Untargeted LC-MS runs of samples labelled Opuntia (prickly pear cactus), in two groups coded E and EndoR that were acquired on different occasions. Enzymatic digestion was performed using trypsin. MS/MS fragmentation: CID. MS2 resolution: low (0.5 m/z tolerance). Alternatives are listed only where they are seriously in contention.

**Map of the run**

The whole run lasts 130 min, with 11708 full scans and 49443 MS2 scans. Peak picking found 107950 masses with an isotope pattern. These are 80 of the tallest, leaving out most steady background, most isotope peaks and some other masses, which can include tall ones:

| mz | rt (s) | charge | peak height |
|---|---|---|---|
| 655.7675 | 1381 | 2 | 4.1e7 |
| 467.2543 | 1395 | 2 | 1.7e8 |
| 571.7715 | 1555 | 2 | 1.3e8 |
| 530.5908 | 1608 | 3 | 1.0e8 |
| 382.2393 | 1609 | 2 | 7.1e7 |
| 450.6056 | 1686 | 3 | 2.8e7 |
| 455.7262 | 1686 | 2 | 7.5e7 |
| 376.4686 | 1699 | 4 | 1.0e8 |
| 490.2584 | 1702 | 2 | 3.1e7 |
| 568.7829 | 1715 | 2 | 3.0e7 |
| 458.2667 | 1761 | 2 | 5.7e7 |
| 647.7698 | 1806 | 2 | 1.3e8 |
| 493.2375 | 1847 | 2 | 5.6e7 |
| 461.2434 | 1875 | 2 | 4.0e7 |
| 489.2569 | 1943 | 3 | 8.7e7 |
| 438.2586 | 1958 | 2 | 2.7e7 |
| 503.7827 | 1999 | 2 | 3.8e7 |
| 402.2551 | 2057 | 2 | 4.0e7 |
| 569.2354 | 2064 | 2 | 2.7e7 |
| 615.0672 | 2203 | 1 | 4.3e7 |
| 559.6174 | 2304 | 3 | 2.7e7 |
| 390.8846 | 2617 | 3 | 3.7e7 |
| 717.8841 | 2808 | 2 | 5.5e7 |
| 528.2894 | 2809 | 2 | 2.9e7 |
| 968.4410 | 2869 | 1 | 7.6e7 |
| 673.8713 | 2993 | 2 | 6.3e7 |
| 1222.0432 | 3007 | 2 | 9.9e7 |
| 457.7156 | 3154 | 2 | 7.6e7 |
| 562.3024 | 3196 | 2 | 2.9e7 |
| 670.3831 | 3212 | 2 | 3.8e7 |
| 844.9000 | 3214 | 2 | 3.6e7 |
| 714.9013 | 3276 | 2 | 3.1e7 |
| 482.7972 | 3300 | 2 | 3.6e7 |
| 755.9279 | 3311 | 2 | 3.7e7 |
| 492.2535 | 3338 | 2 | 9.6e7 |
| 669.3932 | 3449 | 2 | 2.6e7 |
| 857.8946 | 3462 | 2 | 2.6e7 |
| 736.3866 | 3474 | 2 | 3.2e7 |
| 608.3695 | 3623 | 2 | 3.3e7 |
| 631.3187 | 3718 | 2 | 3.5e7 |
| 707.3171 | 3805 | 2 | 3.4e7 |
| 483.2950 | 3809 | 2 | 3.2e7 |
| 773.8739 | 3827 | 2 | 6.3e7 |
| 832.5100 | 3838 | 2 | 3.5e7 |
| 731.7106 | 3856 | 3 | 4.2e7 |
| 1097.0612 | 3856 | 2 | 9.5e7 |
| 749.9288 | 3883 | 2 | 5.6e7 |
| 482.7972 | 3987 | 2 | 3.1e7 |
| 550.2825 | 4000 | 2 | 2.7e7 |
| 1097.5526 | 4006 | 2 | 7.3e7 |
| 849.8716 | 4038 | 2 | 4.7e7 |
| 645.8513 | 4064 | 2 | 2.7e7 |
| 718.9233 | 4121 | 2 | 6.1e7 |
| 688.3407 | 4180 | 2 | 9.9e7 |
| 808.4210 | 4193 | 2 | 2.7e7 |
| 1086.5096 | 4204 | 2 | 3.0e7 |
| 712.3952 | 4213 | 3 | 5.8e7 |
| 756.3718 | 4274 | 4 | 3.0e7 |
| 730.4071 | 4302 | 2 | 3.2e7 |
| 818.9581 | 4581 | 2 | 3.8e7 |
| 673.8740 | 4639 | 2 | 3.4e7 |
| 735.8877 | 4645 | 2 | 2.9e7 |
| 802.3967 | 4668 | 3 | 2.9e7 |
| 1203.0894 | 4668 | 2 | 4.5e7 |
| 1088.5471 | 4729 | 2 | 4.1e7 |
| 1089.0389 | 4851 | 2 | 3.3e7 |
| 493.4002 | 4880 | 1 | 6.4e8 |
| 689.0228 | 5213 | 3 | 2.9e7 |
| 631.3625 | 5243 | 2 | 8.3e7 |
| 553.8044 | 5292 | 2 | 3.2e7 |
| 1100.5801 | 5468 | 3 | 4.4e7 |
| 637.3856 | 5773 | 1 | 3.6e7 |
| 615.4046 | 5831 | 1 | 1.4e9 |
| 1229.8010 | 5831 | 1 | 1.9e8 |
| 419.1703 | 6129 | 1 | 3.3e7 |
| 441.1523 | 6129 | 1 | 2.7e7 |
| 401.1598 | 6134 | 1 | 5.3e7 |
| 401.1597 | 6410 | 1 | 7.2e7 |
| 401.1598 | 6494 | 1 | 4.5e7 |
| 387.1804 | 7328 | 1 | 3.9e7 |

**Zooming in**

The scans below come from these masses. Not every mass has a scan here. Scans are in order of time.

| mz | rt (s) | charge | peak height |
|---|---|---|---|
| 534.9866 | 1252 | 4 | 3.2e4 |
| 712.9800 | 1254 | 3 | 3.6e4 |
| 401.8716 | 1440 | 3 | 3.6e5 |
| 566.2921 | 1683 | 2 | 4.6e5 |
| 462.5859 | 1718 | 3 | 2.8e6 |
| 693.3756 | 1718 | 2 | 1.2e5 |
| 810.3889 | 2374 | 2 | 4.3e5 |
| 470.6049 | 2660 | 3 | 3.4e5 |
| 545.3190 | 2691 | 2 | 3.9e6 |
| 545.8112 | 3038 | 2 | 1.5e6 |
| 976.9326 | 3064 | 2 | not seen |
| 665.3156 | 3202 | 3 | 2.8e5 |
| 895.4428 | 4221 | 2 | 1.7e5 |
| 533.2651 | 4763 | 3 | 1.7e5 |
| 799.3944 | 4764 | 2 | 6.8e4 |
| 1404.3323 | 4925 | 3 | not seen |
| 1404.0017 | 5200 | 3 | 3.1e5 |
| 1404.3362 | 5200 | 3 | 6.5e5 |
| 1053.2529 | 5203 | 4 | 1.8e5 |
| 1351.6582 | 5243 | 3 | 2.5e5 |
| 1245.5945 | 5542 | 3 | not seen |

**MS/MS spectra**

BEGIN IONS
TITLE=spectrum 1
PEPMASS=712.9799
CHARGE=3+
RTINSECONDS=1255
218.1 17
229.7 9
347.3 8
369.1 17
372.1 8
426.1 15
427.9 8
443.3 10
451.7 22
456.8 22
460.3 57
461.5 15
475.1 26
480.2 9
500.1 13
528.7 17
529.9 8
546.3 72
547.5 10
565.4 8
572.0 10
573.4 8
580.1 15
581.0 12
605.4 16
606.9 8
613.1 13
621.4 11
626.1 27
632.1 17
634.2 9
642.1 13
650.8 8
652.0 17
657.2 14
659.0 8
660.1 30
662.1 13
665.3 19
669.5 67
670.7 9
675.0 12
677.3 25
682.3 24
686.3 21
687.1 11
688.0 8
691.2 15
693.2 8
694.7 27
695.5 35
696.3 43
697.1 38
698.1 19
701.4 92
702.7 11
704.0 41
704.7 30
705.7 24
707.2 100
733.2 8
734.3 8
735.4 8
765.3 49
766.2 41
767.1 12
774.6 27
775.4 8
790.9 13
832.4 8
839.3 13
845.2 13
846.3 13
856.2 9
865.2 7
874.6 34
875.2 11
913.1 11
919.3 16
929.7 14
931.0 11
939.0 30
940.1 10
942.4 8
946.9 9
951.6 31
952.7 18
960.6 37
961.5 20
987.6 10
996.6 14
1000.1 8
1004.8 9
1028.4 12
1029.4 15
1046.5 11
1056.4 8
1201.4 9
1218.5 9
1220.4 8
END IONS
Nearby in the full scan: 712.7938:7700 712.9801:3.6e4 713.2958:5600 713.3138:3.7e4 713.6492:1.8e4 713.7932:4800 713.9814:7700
Possible identities:
1. EMEAEKNVDGDGEEEKEAK (0.99)
Fragment ions: 218.1 y2 | 347.3 y3 | 475.1 y4 | 733.2 y6 | 919.3 y8 | 460.3 y8++ | 546.3 y10++ | 774.6 y14++ | 874.6 y16++ | 939.0 y17++ | 1004.8 y18++ | 832.4 b7 | 1046.5 b9 | 1218.5 b11 | 702.7 b13++ | 960.6 b17++ | 372.1 b3-H2O | 951.6 b17-H2O++ | 707.2 precursor-H2O+++

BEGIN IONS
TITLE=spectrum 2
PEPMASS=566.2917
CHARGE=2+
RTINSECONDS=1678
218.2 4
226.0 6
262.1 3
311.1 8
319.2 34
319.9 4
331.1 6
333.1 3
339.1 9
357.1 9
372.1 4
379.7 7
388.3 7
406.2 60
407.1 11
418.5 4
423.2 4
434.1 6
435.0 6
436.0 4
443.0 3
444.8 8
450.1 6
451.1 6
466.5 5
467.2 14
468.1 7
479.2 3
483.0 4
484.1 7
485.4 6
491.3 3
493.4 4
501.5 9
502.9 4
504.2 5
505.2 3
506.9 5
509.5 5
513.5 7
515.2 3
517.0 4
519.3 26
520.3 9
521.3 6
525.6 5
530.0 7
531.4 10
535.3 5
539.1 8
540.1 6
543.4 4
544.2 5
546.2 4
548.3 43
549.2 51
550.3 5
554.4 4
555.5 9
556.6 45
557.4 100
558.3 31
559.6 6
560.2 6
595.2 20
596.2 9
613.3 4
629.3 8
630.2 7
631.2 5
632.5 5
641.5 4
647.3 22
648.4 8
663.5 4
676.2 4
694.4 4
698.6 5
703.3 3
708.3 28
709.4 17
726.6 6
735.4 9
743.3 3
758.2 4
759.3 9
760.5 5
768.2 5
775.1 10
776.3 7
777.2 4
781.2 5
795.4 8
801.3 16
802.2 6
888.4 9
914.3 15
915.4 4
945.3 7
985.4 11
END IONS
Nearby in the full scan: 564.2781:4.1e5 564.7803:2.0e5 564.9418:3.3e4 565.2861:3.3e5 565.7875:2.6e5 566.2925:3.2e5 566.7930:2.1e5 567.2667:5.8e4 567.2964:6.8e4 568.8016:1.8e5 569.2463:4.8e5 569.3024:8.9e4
Possible identities:
1. ENLQQLSGSR (0.99)
Fragment ions: 262.1 y2 | 319.2 y3 | 406.2 y4 | 519.3 y5 | 647.3 y6 | 888.4 y8 | 444.8 y8++ | 357.1 b3 | 613.3 b5 | 629.3 y6-H2O | 985.4 y9-NH3 | 226.0 b2-H2O | 339.1 b3-H2O | 467.2 b4-H2O | 595.2 b5-H2O | 708.3 b6-H2O | 795.4 b7-H2O | 557.4 precursor-H2O++ | 407.1 y4 13C | 520.3 y5 13C | 596.2 b5-H2O 13C | 648.4 y6 13C

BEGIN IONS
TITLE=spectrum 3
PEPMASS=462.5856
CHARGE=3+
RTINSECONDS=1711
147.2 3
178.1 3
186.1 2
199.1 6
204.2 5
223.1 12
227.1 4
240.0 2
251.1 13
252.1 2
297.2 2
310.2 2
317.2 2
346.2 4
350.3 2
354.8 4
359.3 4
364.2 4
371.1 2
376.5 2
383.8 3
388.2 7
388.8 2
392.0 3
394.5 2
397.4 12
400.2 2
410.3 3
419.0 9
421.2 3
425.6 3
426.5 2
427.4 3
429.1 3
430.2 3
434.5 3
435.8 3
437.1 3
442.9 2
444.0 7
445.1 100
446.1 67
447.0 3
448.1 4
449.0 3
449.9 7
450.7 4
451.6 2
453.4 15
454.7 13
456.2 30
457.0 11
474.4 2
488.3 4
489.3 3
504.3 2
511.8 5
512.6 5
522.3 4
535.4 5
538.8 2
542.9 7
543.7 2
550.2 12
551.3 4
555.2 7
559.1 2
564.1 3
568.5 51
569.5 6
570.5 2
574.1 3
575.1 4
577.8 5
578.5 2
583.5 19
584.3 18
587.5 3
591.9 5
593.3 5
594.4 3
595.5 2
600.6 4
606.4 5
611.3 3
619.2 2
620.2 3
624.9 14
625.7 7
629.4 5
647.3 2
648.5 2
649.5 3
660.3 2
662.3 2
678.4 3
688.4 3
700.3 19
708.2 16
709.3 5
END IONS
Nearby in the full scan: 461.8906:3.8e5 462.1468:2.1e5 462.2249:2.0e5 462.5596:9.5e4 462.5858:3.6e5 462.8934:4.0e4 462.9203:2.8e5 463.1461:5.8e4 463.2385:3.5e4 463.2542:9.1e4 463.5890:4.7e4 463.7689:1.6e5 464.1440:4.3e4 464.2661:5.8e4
Possible identities:
1. HIIGEKDEFIGK (0.99)
Fragment ions: 317.2 y3 | 593.3 y5 | 708.2 y6 | 419.0 y7++ | 568.5 y10++ | 624.9 y11++ | 251.1 b2 | 364.2 b3 | 421.2 b4 | 550.2 b5 | 678.4 b6 | 397.4 b7++ | 223.1 a2 | 457.0 precursor-H2O+++ | 551.3 b5 13C | 709.3 y6 13C

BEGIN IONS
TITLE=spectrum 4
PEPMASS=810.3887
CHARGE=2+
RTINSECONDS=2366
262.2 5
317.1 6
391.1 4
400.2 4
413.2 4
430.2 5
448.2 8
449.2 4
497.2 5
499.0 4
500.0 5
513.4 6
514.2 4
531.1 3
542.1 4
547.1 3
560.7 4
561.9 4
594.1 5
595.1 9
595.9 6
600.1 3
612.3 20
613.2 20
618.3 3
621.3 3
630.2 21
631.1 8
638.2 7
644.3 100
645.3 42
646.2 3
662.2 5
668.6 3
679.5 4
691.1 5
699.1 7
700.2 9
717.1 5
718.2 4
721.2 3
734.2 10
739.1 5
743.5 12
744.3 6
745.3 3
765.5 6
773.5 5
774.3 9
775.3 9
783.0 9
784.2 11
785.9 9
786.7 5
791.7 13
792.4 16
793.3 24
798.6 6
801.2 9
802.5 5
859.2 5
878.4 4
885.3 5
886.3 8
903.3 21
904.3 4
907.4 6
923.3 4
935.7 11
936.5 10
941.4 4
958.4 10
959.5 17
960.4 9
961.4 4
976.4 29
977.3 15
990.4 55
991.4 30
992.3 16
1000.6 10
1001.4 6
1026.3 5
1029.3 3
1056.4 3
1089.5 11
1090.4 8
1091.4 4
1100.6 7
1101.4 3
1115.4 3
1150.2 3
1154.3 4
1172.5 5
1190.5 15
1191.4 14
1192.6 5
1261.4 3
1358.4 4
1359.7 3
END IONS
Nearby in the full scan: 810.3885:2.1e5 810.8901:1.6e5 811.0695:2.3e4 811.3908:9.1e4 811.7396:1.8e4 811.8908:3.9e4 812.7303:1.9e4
Possible identities:
1. NSDITVSC[Carbamidomethyl]VPVGESR (0.99)
Fragment ions: 262.2 y2 | 391.1 y3 | 448.2 y4 | 644.3 y6 | 743.5 y7 | 903.3 y8 | 990.4 y9 | 1089.5 y10 | 1190.5 y11 | 317.1 b3 | 531.1 b5 | 630.2 b6 | 976.4 b9 | 885.3 y8-H2O | 886.3 y8-NH3 | 413.2 b4-NH3 | 612.3 b6-H2O | 700.2 b7-NH3 | 958.4 b9-H2O | 1056.4 b10-NH3 | 801.2 precursor-H2O++ | 631.1 b6 13C | 645.3 y6 13C | 744.3 y7 13C | 904.3 y8 13C | 977.3 b9 13C | 991.4 y9 13C | 1090.4 y10 13C | 1191.4 y11 13C

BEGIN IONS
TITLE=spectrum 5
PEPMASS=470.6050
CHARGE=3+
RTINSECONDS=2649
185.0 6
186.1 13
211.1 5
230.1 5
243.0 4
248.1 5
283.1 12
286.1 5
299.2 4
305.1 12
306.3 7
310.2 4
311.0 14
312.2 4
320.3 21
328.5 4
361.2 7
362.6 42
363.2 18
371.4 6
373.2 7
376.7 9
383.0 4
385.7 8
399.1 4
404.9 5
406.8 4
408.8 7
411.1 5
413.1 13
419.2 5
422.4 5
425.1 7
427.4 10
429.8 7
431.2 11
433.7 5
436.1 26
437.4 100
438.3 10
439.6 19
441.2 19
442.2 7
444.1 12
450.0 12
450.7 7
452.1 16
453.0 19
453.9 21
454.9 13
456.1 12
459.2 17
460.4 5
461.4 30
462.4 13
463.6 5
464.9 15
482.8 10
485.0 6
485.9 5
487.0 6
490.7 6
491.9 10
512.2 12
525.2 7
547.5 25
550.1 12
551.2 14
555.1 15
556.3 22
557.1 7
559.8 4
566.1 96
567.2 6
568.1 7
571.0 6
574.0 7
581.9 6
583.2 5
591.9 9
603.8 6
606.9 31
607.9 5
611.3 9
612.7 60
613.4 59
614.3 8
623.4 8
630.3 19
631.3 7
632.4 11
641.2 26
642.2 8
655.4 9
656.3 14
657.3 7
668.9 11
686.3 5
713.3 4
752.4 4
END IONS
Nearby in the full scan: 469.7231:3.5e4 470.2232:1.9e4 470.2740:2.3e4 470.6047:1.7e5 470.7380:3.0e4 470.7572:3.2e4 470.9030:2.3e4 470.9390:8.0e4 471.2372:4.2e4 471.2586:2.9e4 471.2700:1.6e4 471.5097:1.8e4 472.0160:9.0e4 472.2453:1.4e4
Possible identities:
1. GKLEEELHILTK (0.99)
Fragment ions: 248.1 y2 | 361.2 y3 | 611.3 y5 | 362.6 y6++ | 427.4 y7++ | 491.9 y8++ | 556.3 y9++ | 612.7 y10++ | 186.1 b2 | 299.2 b3 | 686.3 b6 | 632.4 b11++ | 464.9 precursor-H2O+++

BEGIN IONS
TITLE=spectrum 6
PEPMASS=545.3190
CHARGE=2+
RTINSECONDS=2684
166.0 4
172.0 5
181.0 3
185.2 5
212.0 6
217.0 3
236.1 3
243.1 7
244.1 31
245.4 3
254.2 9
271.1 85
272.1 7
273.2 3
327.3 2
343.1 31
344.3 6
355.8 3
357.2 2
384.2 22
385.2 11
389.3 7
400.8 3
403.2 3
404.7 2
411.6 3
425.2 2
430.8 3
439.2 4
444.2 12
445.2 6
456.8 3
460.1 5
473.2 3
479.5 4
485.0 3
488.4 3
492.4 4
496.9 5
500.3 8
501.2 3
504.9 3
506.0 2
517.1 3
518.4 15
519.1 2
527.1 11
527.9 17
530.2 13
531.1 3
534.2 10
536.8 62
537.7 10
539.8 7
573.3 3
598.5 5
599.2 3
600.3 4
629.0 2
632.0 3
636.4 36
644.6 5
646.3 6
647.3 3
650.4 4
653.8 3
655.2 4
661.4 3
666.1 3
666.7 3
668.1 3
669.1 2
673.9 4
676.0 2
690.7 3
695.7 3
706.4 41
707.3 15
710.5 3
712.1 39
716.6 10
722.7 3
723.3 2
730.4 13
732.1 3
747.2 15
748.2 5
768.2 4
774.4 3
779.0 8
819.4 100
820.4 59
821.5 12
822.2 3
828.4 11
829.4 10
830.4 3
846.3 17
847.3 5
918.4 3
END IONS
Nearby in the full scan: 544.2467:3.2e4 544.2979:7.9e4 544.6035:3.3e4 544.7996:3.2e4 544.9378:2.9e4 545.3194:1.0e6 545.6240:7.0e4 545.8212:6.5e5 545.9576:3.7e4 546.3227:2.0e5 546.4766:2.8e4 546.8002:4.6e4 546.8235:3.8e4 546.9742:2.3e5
Possible identities:
1. NGVLYVTVPK (0.99)
Fragment ions: 244.1 y2 | 343.1 y3 | 444.2 y4 | 706.4 y6 | 819.4 y7 | 918.4 y8 | 172.0 b2 | 271.1 b3 | 384.2 b4 | 646.3 b6 | 747.2 b7 | 846.3 b8 | 530.2 b5-NH3 | 828.4 b8-H2O | 243.1 a3 | 531.1 b5-NH3 13C | 647.3 b6 13C | 707.3 y6 13C | 748.2 b7 13C | 820.4 y7 13C | 847.3 b8 13C

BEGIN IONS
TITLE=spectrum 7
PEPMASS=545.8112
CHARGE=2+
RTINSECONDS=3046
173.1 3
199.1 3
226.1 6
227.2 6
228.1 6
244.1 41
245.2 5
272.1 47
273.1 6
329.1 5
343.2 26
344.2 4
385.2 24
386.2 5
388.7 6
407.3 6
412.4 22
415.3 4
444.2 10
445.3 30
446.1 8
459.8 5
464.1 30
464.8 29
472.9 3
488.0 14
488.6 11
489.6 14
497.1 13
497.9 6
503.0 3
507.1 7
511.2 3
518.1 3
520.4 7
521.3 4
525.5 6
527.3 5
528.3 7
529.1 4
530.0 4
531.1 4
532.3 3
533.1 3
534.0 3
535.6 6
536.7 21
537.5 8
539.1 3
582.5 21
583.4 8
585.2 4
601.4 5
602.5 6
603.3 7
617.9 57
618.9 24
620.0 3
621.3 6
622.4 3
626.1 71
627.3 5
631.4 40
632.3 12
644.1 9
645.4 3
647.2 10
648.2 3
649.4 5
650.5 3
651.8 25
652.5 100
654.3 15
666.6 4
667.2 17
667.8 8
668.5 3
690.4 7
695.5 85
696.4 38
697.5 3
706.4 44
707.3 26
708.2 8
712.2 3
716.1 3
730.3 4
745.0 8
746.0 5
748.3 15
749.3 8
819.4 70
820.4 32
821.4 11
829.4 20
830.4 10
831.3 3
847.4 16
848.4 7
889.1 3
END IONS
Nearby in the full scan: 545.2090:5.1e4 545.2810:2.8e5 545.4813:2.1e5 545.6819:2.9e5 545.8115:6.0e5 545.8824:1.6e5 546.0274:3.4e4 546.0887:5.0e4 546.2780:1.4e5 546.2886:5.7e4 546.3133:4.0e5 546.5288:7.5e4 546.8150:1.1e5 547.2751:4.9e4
Against scan 6, this peptide measures about 0.98 Da heavier. Shared peaks include that scan's y2, y3, y4, y6 and y7.
Possible identities:
1. N[Deamidated]GVLYVTVPK (0.98)
Fragment ions: 244.1 y2 | 343.2 y3 | 444.2 y4 | 706.4 y6 | 819.4 y7 | 173.1 b2 | 385.2 b4 | 647.2 b6 | 748.3 b7 | 847.4 b8 | 226.1 y2-H2O | 730.3 b7-H2O | 829.4 b8-H2O | 272.1 b3 or y5++ | 536.7 precursor-H2O++ | 386.2 b4 13C | 648.2 b6 13C | 707.3 y6 13C | 749.3 b7 13C | 820.4 y7 13C | 848.4 b8 13C

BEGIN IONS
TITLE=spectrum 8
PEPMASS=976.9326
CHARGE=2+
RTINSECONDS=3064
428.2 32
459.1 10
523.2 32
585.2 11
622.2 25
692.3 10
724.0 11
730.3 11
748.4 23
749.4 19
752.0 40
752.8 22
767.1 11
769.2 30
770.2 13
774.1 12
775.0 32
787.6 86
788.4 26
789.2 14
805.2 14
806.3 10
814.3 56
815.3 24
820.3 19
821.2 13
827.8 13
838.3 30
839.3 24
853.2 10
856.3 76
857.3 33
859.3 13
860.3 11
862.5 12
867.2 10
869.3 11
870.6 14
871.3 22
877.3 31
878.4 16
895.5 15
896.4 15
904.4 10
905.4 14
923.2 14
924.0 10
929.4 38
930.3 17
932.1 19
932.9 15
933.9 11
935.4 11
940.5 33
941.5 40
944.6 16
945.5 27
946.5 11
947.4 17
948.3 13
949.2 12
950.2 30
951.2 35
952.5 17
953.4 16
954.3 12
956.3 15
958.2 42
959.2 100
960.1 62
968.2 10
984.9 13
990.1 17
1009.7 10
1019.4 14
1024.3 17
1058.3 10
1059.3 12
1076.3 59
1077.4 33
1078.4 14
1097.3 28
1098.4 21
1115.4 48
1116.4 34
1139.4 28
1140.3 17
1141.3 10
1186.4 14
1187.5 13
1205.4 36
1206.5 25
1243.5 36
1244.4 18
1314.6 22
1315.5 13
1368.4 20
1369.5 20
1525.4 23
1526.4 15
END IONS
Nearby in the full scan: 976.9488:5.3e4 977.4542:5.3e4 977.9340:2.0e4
Possible identities:
1. LVEDQYEGYSFVM[Oxidation]NDK (0.99)
Fragment ions: 523.2 y4 | 622.2 y5 | 769.2 y6 | 856.3 y7 | 1019.4 y8 | 1076.3 y9 | 1205.4 y10 | 1368.4 y11 | 585.2 b5 | 748.4 b6 | 877.3 b7 | 1097.3 b9 | 838.3 y7-H2O | 1058.3 y9-H2O | 1059.3 y9-NH3 | 730.3 b6-H2O | 859.3 b7-H2O | 770.2 y6 13C | 857.3 y7 13C | 878.4 b7 13C | 1077.4 y9 13C | 1098.4 b9 13C | 1206.5 y10 13C | 1369.5 y11 13C

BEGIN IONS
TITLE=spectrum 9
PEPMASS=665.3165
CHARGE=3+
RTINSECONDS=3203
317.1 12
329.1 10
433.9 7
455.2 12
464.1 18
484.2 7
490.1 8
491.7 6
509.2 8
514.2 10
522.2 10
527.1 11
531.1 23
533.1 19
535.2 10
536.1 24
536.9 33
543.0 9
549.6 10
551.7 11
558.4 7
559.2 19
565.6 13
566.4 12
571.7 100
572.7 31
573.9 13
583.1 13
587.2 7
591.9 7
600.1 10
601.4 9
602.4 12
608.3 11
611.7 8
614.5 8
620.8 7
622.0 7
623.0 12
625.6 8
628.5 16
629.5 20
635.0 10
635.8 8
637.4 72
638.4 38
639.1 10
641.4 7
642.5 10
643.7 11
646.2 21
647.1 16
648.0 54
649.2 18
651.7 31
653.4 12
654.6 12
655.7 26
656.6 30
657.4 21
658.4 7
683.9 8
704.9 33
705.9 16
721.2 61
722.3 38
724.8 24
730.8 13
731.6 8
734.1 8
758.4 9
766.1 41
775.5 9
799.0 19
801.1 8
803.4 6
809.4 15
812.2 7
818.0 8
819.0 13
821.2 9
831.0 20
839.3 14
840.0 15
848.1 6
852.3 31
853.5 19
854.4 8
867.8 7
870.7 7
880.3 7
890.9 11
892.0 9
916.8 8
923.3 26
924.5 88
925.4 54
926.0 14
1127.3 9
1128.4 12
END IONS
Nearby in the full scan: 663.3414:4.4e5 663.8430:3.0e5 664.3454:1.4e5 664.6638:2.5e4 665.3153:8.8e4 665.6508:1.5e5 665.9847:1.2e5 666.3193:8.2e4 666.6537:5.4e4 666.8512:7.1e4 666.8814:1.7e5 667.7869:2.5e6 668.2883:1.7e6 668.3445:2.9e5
Possible identities:
1. YHPESSEQLAMGEAFGIK (0.99)
Fragment ions: 317.1 y3 | 464.1 y4 | 535.2 y5 | 721.2 y7 | 852.3 y8 | 923.3 y9 | 799.0 y15++ | 527.1 b4 | 536.1 b9++ | 571.7 b10++ | 637.4 b11++ | 766.1 b14++ | 839.3 b15++ | 867.8 b16++ | 924.5 b17++ | 812.2 b7-H2O | 656.6 b12-H2O++ | 853.5 y8 13C

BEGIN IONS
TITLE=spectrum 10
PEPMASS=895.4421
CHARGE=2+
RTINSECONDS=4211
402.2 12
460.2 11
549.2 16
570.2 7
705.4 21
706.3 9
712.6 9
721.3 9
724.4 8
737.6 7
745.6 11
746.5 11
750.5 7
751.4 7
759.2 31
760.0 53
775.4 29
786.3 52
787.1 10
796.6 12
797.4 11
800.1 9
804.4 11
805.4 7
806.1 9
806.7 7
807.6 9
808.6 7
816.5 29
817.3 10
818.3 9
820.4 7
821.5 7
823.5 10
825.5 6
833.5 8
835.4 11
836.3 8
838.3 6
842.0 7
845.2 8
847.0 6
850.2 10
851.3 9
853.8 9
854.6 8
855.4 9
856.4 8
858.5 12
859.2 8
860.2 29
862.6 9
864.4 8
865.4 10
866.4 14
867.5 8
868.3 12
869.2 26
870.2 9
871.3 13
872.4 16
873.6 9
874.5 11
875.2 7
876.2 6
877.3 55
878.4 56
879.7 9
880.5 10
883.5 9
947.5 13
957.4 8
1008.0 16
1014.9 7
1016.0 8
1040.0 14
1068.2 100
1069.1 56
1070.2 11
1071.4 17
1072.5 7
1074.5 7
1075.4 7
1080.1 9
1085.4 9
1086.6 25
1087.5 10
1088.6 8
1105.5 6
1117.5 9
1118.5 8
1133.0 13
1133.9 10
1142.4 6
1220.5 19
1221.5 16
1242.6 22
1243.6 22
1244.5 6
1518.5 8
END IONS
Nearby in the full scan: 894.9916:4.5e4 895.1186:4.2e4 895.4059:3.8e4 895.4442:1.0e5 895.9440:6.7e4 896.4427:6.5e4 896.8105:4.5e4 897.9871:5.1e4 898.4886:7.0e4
Possible identities:
1. SANPTVDDWVGVFSPAK (0.99)
Fragment ions: 402.2 y4 | 549.2 y5 | 705.4 y7 | 804.4 y8 | 1105.5 y10 | 1220.5 y11 | 759.2 y14++ | 816.5 y15++ | 570.2 b6 | 800.1 b8 | 1085.4 b10 | 1142.4 b11 | 706.3 y7 13C | 805.4 y8 13C | 1221.5 y11 13C

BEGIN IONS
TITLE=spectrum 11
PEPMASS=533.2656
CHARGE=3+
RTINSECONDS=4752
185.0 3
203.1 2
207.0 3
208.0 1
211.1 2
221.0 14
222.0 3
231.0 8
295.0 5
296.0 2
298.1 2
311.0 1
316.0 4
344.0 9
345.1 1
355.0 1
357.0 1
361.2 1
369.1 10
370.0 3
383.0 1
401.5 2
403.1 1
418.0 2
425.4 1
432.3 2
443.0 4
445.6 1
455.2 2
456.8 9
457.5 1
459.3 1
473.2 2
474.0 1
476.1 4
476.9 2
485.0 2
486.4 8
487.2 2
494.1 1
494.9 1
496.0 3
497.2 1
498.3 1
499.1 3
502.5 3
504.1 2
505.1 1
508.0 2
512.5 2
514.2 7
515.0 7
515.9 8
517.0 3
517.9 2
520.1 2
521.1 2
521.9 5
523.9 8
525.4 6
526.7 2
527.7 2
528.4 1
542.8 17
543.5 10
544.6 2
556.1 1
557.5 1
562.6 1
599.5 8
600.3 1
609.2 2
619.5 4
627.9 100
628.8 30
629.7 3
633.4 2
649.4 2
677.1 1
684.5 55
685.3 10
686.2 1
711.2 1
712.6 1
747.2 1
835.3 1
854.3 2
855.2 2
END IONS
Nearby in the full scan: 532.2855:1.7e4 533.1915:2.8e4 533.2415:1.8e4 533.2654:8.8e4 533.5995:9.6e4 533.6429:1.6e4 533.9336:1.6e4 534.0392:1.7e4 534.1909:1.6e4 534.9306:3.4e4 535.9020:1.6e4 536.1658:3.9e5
Possible identities:
1. DDIGLLHYFYWR (0.99)
Fragment ions: 542.8 y7++ | 627.9 y9++ | 684.5 y10++ | 456.8 y10+++ | 231.0 b2 | 344.0 b3 | 514.2 b5 | 316.0 a3

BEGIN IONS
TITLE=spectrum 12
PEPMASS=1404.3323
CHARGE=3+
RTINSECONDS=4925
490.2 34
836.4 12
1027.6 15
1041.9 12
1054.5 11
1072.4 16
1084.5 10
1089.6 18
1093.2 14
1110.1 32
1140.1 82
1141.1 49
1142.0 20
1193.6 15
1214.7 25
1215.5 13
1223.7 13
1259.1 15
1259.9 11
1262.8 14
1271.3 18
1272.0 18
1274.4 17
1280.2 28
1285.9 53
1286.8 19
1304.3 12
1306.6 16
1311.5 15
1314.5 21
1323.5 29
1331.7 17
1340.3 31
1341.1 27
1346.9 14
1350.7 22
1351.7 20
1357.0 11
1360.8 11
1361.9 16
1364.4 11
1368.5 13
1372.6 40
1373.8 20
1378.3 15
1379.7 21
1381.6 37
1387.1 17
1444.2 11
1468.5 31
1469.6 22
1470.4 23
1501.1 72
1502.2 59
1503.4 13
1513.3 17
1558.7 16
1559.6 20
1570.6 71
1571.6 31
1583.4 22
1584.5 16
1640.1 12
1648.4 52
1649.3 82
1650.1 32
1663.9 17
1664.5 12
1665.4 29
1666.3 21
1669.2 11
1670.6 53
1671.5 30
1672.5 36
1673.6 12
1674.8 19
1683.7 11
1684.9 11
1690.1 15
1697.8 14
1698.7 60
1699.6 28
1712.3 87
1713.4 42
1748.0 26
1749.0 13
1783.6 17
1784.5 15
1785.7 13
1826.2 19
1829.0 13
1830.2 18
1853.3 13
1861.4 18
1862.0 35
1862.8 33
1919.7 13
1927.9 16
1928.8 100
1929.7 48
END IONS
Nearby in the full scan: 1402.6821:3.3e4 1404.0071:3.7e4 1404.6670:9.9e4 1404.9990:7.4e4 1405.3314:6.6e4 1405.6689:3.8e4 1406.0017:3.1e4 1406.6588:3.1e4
Possible identities:
1. GADIPTYVVGVNAQDYDHDVANIISNASC[Carbamidomethyl]TTN[Deamidated]C[Carbamidomethyl]LAPFVK (0.80)
2. GADIPTYVVGVNAQDYDHDVANIISN[Deamidated]ASC[Carbamidomethyl]TTNC[Carbamidomethyl]LAPFVK (0.05)
3. anything else (0.15)
Positional isomers that this scan does not fully resolve.
Fragment ions (first sequence): 490.2 y4 | 1311.5 y11 | 1670.6 y15 | 1783.6 y16 | 1274.4 y23++ | 1513.3 y27++ | 1570.6 y28++ | 1648.4 y30++ | 1697.8 y31++ | 1829.0 y33++ | 1927.9 y35++ | 1285.9 y35+++ | 1323.5 y36+++ | 1361.9 y37+++ | 1072.4 b11 | 1663.9 b16 | 1214.7 b23++ | 1271.3 b24++ | 1314.5 b25++ | 1826.2 b34++ | 1861.4 b35++ | 1054.5 b11-H2O | 1671.5 y15 13C | 1784.5 y16 13C

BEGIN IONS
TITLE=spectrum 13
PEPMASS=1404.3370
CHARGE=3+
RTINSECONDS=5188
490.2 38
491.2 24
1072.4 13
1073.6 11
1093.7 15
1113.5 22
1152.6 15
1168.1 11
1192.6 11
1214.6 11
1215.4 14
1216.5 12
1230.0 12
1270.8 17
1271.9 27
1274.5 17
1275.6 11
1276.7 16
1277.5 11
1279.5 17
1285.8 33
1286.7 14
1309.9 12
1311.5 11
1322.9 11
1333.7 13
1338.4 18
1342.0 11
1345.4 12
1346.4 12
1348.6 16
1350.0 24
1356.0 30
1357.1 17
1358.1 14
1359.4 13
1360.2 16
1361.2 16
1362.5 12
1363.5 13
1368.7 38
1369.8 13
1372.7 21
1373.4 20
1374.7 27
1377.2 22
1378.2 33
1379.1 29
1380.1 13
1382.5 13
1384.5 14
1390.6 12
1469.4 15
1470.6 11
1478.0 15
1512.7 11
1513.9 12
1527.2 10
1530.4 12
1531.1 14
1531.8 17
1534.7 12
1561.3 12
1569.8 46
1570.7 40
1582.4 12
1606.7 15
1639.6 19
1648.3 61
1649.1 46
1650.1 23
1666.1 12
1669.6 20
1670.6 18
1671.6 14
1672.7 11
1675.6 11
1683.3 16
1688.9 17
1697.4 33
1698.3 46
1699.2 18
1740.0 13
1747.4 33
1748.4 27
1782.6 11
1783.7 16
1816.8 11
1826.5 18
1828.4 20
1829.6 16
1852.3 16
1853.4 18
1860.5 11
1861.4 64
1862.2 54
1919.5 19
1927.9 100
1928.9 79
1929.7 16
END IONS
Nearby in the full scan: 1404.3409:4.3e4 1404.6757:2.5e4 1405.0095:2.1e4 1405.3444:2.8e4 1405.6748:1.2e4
Possible identities:
1. GADIPTYVVGVNAQDYDHDVANIISNASC[Carbamidomethyl]TTN[Deamidated]C[Carbamidomethyl]LAPFVK (0.70)
2. anything else (0.30)
Fragment ions: 490.2 y4 | 1311.5 y11 | 1783.7 y16 | 1274.5 y23++ | 1356.0 y24++ | 1478.0 y26++ | 1648.3 y30++ | 1747.4 y32++ | 1927.9 y35++ | 1285.8 y35+++ | 1072.4 b11 | 1214.6 b23++ | 1531.1 b29++ | 1861.4 b35++ | 1368.7 b14-NH3 | 1369.8 b14-NH3 13C

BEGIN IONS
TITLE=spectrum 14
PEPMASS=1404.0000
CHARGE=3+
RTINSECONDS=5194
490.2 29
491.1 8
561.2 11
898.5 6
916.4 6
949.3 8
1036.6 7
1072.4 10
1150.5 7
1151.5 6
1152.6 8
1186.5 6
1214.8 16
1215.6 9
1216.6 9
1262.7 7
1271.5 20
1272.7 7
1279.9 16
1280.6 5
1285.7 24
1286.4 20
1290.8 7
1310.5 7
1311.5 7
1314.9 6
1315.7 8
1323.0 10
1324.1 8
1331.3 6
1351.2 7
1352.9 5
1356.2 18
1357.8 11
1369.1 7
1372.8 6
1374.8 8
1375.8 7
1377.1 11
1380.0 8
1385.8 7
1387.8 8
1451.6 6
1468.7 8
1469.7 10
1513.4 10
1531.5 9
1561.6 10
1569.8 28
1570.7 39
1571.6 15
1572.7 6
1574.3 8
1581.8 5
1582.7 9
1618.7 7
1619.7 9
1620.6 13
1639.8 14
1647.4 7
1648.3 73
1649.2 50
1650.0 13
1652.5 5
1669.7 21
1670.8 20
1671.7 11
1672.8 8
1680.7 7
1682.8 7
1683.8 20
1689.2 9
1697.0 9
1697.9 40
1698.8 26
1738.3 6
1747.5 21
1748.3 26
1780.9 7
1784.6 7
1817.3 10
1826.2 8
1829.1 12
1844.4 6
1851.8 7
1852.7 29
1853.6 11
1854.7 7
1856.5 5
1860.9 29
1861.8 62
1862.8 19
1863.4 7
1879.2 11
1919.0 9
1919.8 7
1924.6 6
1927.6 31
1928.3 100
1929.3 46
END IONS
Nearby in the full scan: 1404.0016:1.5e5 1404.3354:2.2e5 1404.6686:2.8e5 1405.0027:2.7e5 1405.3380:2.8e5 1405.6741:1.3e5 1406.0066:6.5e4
Possible identities:
1. GADIPTYVVGVNAQDYDHDVANIISNASC[Carbamidomethyl]TTNC[Carbamidomethyl]LAPFVK (0.90)
Fragment ions: 490.2 y4 | 561.2 y5 | 1150.5 y10 | 1310.5 y11 | 1468.7 y13 | 1582.7 y14 | 1669.7 y15 | 1569.8 y28++ | 1619.7 y29++ | 1879.2 y34++ | 1927.6 y35++ | 1285.7 y35+++ | 1323.0 y36+++ | 916.4 b9 | 1072.4 b11 | 1186.5 b12 | 1385.8 b14 | 1214.8 b23++ | 1271.5 b24++ | 1314.9 b25++ | 1860.9 b35++ | 1451.6 y13-NH3 | 1851.8 b35-H2O++ | 1357.8 a14 | 491.1 y4 13C | 1151.5 y10 13C | 1311.5 y11 13C | 1670.8 y15 13C

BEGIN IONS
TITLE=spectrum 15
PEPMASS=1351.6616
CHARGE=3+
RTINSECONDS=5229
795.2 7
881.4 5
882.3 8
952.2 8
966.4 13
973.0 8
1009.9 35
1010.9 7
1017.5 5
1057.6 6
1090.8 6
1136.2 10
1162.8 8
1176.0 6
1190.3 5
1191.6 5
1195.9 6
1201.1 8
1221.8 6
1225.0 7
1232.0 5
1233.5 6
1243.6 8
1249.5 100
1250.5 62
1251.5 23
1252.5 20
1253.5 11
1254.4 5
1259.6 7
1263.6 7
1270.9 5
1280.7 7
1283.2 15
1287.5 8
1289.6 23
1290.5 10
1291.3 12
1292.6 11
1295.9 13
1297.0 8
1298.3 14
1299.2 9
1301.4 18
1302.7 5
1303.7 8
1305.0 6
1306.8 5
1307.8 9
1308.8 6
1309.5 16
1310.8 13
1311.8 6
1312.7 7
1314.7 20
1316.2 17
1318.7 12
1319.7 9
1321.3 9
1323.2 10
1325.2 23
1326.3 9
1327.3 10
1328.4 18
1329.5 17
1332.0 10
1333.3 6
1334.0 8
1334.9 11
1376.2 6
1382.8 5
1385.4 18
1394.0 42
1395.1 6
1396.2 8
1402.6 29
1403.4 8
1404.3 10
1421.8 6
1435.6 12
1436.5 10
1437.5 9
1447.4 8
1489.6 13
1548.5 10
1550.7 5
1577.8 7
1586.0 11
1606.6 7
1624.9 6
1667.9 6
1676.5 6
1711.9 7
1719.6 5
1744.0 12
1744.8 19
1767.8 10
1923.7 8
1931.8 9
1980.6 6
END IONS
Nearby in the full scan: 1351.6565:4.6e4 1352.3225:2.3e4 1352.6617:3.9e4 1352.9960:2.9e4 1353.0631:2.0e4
Possible identities:
1. YHTTITDLMNVNAMGSTAISPGDILSVPLSAC[Carbamidomethyl]TSNFPR isolated at M+1 (0.80)
2. YHTTITDLMN[Deamidated]VNAMGSTAISPGDILSVPLSAC[Carbamidomethyl]TSNFPR (0.05)
3. anything else (0.15)
A deamidated peptide is hard to tell from a heavier isotope of the unmodified one.
Fragment ions (first sequence): 881.4 y7 | 952.2 y8 | 1249.5 y11 | 1435.6 y13 | 1548.5 y14 | 1009.9 y19++ | 1325.2 y26++ | 1309.5 b25++ | 1402.6 b27++ | 1550.7 b30++ | 1316.2 y26-H2O++ | 1289.6 b11 or y25++ | 1250.5 y11 13C | 1436.5 y13 13C

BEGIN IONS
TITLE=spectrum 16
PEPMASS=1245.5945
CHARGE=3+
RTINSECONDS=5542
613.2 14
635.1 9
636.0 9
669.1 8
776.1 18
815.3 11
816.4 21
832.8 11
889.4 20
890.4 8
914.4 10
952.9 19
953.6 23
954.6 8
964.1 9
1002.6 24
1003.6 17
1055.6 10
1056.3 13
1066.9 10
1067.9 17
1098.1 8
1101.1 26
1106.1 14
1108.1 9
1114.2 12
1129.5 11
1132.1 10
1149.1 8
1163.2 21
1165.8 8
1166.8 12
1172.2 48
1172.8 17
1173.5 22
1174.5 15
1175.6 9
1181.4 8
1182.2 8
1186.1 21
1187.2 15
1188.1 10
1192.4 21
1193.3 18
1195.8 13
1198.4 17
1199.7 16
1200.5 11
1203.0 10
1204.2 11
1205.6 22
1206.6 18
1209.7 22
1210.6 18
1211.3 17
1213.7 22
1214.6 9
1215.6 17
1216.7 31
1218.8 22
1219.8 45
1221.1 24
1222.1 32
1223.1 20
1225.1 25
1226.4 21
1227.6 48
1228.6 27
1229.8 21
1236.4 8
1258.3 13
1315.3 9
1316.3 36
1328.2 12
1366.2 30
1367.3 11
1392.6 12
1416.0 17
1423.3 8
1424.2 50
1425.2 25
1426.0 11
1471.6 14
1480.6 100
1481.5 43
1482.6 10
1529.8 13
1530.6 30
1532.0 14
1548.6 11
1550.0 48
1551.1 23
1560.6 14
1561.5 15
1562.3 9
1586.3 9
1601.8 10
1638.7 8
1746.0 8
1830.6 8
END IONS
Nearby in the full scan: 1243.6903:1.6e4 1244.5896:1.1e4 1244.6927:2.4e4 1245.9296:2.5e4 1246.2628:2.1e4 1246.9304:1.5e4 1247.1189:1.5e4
Possible identities:
1. DMDSDLVLDTDGDPLEVGSEYYIHAAMLPQVIGR (0.90)
Fragment ions: 1055.6 y10 | 1002.6 y18++ | 1172.2 y21++ | 1258.3 y23++ | 1366.2 y25++ | 1424.2 y26++ | 1480.6 y27++ | 1529.8 y28++ | 1586.3 y29++ | 889.4 b8 | 1392.6 b13 | 1215.6 b22++ | 890.4 b8 13C

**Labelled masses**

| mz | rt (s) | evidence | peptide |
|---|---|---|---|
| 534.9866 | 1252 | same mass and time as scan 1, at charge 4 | EMEAEKNVDGDGEEEKEAK |
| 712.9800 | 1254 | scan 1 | EMEAEKNVDGDGEEEKEAK |
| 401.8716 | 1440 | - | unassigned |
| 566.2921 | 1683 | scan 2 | ENLQQLSGSR |
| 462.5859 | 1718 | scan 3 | HIIGEKDEFIGK |
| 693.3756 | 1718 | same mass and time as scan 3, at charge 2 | HIIGEKDEFIGK |
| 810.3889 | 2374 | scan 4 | NSDITVSC[Carbamidomethyl]VPVGESR |
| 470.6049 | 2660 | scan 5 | GKLEEELHILTK |
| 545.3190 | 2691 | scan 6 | NGVLYVTVPK |
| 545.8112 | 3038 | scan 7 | N[Deamidated]GVLYVTVPK |
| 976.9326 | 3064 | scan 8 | LVEDQYEGYSFVM[Oxidation]NDK |
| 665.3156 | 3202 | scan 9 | YHPESSEQLAMGEAFGIK |
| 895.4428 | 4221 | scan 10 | SANPTVDDWVGVFSPAK |
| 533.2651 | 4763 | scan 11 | DDIGLLHYFYWR |
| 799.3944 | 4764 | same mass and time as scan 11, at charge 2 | DDIGLLHYFYWR |
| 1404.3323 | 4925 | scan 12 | GADIPTYVVGVNAQDYDHDVANIISNASC[Carbamidomethyl]TTN[Deamidated]C[Carbamidomethyl]LAPFVK (site uncertain) |
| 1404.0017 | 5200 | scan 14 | GADIPTYVVGVNAQDYDHDVANIISNASC[Carbamidomethyl]TTNC[Carbamidomethyl]LAPFVK |
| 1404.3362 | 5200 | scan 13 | GADIPTYVVGVNAQDYDHDVANIISNASC[Carbamidomethyl]TTN[Deamidated]C[Carbamidomethyl]LAPFVK (uncertain) |
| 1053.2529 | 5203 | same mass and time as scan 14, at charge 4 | GADIPTYVVGVNAQDYDHDVANIISNASC[Carbamidomethyl]TTNC[Carbamidomethyl]LAPFVK |
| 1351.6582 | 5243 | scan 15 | YHTTITDLMNVNAMGSTAISPGDILSVPLSAC[Carbamidomethyl]TSNFPR isolated at M+1 (uncertain) |
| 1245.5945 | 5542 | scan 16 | DMDSDLVLDTDGDPLEVGSEYYIHAAMLPQVIGR |